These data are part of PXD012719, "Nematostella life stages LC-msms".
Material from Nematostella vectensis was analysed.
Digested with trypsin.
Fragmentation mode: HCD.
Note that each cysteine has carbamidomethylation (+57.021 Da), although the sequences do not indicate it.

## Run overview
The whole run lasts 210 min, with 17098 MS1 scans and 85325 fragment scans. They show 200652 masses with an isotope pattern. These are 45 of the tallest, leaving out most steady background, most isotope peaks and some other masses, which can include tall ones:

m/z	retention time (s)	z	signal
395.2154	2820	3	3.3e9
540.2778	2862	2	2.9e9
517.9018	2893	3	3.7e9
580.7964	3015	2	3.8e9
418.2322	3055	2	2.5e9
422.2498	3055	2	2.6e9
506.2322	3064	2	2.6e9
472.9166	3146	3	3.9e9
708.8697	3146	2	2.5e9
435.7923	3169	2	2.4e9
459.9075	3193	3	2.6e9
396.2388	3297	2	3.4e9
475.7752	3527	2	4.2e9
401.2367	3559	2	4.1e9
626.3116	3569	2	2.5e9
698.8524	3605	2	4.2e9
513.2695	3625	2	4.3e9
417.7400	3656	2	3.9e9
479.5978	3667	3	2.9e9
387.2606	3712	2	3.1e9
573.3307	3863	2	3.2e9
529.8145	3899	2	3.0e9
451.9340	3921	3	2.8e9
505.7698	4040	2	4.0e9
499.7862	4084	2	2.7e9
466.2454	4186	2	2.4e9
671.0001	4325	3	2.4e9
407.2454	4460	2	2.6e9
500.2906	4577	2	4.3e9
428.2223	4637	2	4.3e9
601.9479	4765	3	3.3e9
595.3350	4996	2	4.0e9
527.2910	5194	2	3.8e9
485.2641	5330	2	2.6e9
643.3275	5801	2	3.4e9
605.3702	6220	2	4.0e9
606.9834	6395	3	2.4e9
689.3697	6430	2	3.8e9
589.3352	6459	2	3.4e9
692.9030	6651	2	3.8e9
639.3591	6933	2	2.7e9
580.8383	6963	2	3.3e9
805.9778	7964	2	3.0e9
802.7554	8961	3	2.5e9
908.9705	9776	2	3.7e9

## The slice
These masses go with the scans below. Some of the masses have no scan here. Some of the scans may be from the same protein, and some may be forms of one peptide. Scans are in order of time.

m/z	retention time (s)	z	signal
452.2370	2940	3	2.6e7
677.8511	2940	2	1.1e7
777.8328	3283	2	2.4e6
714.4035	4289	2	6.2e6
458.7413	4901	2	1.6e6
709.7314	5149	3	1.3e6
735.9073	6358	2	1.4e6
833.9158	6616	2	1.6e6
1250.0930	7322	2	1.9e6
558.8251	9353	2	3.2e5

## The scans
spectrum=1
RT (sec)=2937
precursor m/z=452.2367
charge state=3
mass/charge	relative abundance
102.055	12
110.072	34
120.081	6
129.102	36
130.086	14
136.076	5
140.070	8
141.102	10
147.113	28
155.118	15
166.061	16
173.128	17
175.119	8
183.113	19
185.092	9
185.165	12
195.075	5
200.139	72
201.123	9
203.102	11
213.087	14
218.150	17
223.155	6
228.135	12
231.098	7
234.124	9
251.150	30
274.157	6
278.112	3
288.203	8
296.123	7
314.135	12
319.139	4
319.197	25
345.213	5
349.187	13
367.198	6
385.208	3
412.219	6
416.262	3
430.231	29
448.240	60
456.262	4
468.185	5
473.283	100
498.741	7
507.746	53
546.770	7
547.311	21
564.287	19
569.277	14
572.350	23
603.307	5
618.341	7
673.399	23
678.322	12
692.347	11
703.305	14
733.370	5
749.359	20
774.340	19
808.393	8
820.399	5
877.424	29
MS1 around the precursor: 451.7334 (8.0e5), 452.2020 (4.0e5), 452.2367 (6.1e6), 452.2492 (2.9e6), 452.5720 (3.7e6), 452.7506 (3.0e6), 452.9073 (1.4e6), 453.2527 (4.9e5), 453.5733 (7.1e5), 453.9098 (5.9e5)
Ranked matches: {"NIIHGSDAVETAK": 0.99}
Source protein: Nucleoside diphosphate kinase (NEMVEDRAFT_v1g169568, A7SE68)
Matched peaks: 147.113 y1, 218.150 y2, 319.197 y3, 448.240 y4, 547.311 y5, 274.157 y5^2, 618.341 y6, 733.370 y7, 820.399 y8, 877.424 y9, 507.746 y10^2, 564.287 y11^2, 228.135 b2, 808.393 b8, 569.277 b11^2, 129.102 y1-H2O, 130.086 y1-NH3, 201.123 y2-NH3, 430.231 y4-H2O, 498.741 y10-H2O^2, 200.139 a2, 203.102 internal-ET-CO, 213.087 internal-ET-H2O, 223.155 internal-IH-CO, 231.098 internal-ET, 251.150 internal-IH, 102.055 E immonium, 110.072 H immonium

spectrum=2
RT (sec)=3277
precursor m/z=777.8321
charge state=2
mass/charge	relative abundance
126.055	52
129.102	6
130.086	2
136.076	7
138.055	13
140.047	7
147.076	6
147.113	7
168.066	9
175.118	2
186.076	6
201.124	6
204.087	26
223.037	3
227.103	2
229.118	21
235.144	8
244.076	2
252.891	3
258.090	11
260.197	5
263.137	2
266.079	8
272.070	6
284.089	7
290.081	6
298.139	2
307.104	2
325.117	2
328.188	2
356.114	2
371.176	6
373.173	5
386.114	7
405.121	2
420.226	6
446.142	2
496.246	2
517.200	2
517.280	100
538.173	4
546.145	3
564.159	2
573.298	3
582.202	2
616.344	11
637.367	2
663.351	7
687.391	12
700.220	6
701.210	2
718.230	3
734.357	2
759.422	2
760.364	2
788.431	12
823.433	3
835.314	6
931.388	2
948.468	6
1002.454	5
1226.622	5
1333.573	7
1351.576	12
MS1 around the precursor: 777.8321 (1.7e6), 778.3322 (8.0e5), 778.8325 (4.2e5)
Ranked matches: no reliable match

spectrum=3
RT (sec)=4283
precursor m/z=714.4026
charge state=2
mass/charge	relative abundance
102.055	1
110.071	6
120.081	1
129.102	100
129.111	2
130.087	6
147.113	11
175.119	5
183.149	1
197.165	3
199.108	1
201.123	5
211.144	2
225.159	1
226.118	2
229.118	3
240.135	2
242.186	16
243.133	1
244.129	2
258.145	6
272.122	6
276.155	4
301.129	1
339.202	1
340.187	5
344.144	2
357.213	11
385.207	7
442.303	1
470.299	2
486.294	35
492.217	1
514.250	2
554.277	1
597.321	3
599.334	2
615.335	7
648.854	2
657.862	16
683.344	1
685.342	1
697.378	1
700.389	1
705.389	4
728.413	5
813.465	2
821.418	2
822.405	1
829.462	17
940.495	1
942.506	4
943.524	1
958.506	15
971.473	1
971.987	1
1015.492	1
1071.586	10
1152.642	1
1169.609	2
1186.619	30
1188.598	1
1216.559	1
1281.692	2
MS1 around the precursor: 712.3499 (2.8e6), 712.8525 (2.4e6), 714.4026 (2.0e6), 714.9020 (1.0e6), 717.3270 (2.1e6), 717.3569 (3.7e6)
Ranked matches: {"IKDLETLEPLEK": 0.99}
Source protein: Acidic leucine-rich nuclear phosphoprotein 32 family member A (NEMVEDRAFT_v1g104042, A7S469)
Matched peaks: 147.113 y1, 276.155 y2, 486.294 y4, 615.335 y5, 728.413 y6, 829.462 y7, 958.506 y8, 1071.586 y9, 1186.619 y10, 657.862 y11^2, 242.186 b2, 357.213 b3, 470.299 b4, 599.334 b5, 700.389 b6, 813.465 b7, 942.506 b8, 1152.642 b10, 1281.692 b11, 129.102 y1-H2O, 130.087 y1-NH3, 258.145 y2-H2O, 597.321 y5-H2O, 940.495 y8-H2O, 1169.609 y10-NH3, 648.854 y11-H2O^2, 225.159 b2-NH3, 339.202 b3-H2O, 340.187 b3-NH3, 442.303 a4, 705.389 prec-H2O^2, 183.149 internal-PL-CO, 201.123 internal-DL-CO, 211.144 internal-PL, 229.118 internal-DL, 243.133 internal-LE, 244.129 internal-KD, 102.055 E immonium

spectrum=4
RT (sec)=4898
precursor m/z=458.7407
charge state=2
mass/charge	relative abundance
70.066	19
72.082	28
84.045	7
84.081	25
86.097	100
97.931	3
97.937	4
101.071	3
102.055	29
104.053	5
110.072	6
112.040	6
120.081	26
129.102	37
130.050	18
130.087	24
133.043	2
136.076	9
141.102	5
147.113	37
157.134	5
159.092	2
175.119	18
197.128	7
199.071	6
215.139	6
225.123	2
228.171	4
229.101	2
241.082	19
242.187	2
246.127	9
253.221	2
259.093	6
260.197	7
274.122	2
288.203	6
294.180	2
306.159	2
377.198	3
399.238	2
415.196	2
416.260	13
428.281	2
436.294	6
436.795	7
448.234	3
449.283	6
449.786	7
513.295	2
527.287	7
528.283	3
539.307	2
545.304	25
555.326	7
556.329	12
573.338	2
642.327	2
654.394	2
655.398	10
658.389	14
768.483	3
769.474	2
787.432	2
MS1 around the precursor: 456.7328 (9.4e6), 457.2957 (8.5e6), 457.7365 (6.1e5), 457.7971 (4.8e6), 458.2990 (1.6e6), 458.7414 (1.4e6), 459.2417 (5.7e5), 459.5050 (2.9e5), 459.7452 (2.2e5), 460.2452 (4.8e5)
Ranked matches: {"(+42.01)-SELEQLR": 0.99}
Source protein: Uncharacterized protein (NEMVEDRAFT_v1g105798, A7S5Z1)
Matched peaks: 175.119 y1, 288.203 y2, 416.260 y3, 545.304 y4, 658.389 y5, 787.432 y6, 130.050 b1, 259.093 b2, 399.238 y3-NH3, 528.283 y4-NH3, 241.082 b2-H2O, 102.055 a1, 84.045 E-H2O immonium, 86.097 L/I immonium, 101.071 Q immonium

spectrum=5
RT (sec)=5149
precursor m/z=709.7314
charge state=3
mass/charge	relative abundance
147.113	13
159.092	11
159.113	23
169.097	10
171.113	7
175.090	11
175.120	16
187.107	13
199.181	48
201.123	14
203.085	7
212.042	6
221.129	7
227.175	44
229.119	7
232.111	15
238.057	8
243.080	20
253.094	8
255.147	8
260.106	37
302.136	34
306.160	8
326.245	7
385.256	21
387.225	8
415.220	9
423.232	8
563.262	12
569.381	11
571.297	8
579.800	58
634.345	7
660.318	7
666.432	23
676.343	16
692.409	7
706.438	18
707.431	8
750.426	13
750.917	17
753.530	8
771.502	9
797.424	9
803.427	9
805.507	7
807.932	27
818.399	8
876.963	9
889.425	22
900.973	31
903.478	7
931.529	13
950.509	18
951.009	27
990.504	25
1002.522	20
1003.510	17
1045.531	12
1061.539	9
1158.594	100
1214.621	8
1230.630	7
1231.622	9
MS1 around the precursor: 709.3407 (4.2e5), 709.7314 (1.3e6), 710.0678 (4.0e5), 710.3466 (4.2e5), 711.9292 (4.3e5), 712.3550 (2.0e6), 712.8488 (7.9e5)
Ranked matches: {"LIVWDSYTTNKVHAIPLR selected as M+1": 0.99}
Source protein: Uncharacterized protein (NEMVEDRAFT_v1g105798, A7S5Z1)
Matched peaks: 175.120 y1, 385.256 y3, 569.381 y5, 706.438 y6, 805.507 y7, 750.426 y13^2, 807.932 y14^2, 900.973 y15^2, 950.509 y16^2, 227.175 b2, 326.245 b3, 1061.539 b9-H2O, 199.181 a2, 159.092 W immonium, 951.009 y16^2 iso1

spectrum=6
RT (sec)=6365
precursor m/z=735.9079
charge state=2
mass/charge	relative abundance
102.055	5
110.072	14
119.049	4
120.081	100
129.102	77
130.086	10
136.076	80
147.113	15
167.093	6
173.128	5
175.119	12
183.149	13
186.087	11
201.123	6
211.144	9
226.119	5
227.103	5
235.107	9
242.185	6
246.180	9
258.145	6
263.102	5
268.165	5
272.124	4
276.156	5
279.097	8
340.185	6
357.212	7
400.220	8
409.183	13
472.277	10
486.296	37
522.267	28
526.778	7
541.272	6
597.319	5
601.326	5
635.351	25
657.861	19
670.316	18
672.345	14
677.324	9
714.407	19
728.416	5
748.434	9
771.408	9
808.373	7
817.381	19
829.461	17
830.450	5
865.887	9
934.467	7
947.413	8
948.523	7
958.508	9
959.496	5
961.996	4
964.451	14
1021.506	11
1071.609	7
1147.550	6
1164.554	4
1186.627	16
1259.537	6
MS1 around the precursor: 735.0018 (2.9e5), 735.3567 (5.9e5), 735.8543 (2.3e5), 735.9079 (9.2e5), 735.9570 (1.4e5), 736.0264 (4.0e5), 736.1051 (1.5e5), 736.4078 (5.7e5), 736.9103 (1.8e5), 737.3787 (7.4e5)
Against scan 3, this peptide measures about 43.01 Da heavier. The peaks in common include that scan's y2, y4, y6, y7, y8, y9, y10 and y11^2. Shifted by that mass: scan 3's b3 to 400.220.
Ranked matches: {"(+43.01)-IKDLETLEPLEK": 0.90}
Source protein: Acidic leucine-rich nuclear phosphoprotein 32 family member A (NEMVEDRAFT_v1g104042, A7S469)
Matched peaks: 147.113 y1, 276.156 y2, 486.296 y4, 728.416 y6, 829.461 y7, 958.508 y8, 1071.609 y9, 1186.627 y10, 657.861 y11^2, 400.220 b3, 130.086 y1-NH3, 258.145 y2-H2O, 597.319 y5-H2O, 268.165 b2-NH3, 129.102 a1, 340.185 internal-LEP, 357.212 internal-KDL, 102.055 E immonium

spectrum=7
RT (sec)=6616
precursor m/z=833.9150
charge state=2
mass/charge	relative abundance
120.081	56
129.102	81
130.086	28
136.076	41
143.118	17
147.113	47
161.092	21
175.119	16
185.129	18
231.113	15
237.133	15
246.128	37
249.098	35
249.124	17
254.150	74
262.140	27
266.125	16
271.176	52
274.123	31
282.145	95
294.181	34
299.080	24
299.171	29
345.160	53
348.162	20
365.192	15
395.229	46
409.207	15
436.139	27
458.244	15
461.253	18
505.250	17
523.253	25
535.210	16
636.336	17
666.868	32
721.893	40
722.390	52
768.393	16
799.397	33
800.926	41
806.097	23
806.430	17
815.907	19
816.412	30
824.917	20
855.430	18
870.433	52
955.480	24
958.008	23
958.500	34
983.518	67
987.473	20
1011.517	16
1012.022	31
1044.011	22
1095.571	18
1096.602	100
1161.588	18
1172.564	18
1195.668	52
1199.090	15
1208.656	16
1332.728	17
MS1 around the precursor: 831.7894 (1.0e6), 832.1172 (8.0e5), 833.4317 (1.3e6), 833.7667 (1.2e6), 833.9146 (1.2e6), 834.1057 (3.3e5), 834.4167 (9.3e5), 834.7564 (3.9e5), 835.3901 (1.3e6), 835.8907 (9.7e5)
Ranked matches: unknown

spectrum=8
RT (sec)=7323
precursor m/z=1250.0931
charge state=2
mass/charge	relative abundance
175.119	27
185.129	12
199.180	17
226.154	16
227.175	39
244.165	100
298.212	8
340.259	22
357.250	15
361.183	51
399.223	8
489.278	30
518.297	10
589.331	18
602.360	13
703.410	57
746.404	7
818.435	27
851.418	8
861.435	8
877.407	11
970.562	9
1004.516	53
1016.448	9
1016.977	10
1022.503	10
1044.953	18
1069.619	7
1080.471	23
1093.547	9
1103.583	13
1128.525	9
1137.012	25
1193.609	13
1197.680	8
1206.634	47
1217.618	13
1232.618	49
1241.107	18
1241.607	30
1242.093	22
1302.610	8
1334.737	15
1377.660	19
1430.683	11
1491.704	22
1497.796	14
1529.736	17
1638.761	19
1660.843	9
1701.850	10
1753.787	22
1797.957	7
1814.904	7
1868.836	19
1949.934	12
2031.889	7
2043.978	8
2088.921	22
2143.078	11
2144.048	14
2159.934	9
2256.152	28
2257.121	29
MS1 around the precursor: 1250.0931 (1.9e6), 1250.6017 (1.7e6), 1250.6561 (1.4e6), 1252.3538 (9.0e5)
Ranked matches: {"LLLAGYDDFNCNVWDTLKGER": 0.90}
Source protein: Uncharacterized protein (NEMVEDRAFT_v1g105798, A7S5Z1)
Matched peaks: 175.119 y1, 361.183 y3, 489.278 y4, 602.360 y5, 703.410 y6, 818.435 y7, 1004.516 y8, 1103.583 y9, 1217.618 y10, 1377.660 y11, 1491.704 y12, 1638.761 y13, 1753.787 y14, 877.407 y14^2, 1868.836 y15, 2031.889 y16, 1016.448 y16^2, 2088.921 y17, 1044.953 y17^2, 2159.934 y18, 1080.471 y18^2, 1137.012 y19^2, 227.175 b2, 340.259 b3, 746.404 b7, 861.435 b8, 199.180 a2, 1241.107 prec-H2O^2, 185.129 internal-LA, 298.212 internal-LLA, 1241.607 prec-H2O^2 iso1

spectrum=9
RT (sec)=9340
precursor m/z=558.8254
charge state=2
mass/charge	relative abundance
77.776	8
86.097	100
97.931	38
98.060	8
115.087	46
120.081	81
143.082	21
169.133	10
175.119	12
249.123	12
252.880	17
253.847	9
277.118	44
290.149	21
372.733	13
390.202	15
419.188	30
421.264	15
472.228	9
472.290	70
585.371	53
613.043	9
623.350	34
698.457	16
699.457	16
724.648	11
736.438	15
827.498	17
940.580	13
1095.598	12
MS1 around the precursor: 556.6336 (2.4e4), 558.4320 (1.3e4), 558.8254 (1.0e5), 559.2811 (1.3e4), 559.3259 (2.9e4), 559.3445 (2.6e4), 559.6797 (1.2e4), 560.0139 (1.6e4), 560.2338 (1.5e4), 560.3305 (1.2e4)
Ranked matches: {"(+43.01)-VFELIPSLR": 0.85}
Source protein: Acidic leucine-rich nuclear phosphoprotein 32 family member A (NEMVEDRAFT_v1g104042, A7S469)
Matched peaks: 175.119 y1, 472.290 y4, 585.371 y5, 698.457 y6, 827.498 y7, 143.082 b1, 290.149 b2, 419.188 b3, 115.087 a1, 249.123 internal-FE-CO, 277.118 internal-FE, 390.202 internal-FEL, 86.097 L/I immonium, 120.081 F immonium

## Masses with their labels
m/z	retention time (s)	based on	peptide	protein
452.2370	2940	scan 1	NIIHGSDAVETAK	Nucleoside diphosphate kinase (A7SE68)
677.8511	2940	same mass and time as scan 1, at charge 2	NIIHGSDAVETAK	Nucleoside diphosphate kinase (A7SE68)
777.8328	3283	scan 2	unassigned	-
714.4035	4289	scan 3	IKDLETLEPLEK	Acidic leucine-rich nuclear phosphoprotein 32 family member A (A7S469)
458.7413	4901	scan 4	(+42.01)-SELEQLR	Uncharacterized protein (A7S5Z1)
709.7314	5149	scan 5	LIVWDSYTTNKVHAIPLR selected as M+1	Uncharacterized protein (A7S5Z1)
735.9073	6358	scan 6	(+43.01)-IKDLETLEPLEK	Acidic leucine-rich nuclear phosphoprotein 32 family member A (A7S469)
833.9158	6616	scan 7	unassigned	-
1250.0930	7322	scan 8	LLLAGYDDFNCNVWDTLKGER	Uncharacterized protein (A7S5Z1)
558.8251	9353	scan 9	(+43.01)-VFELIPSLR	Acidic leucine-rich nuclear phosphoprotein 32 family member A (A7S469)

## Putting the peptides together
- Scans 3, 6 and 9: 2 peptides of Acidic leucine-rich nuclear phosphoprotein 32 family member A (NEMVEDRAFT_v1g104042, A7S469). These scans cover residues 95-106 and 130-138 of its 145 residues.
- Scans 4, 5 and 8: 3 peptides of Uncharacterized protein (NEMVEDRAFT_v1g105798, A7S5Z1). These scans cover residues 2-8, 79-96 and 284-304 of its 340 residues.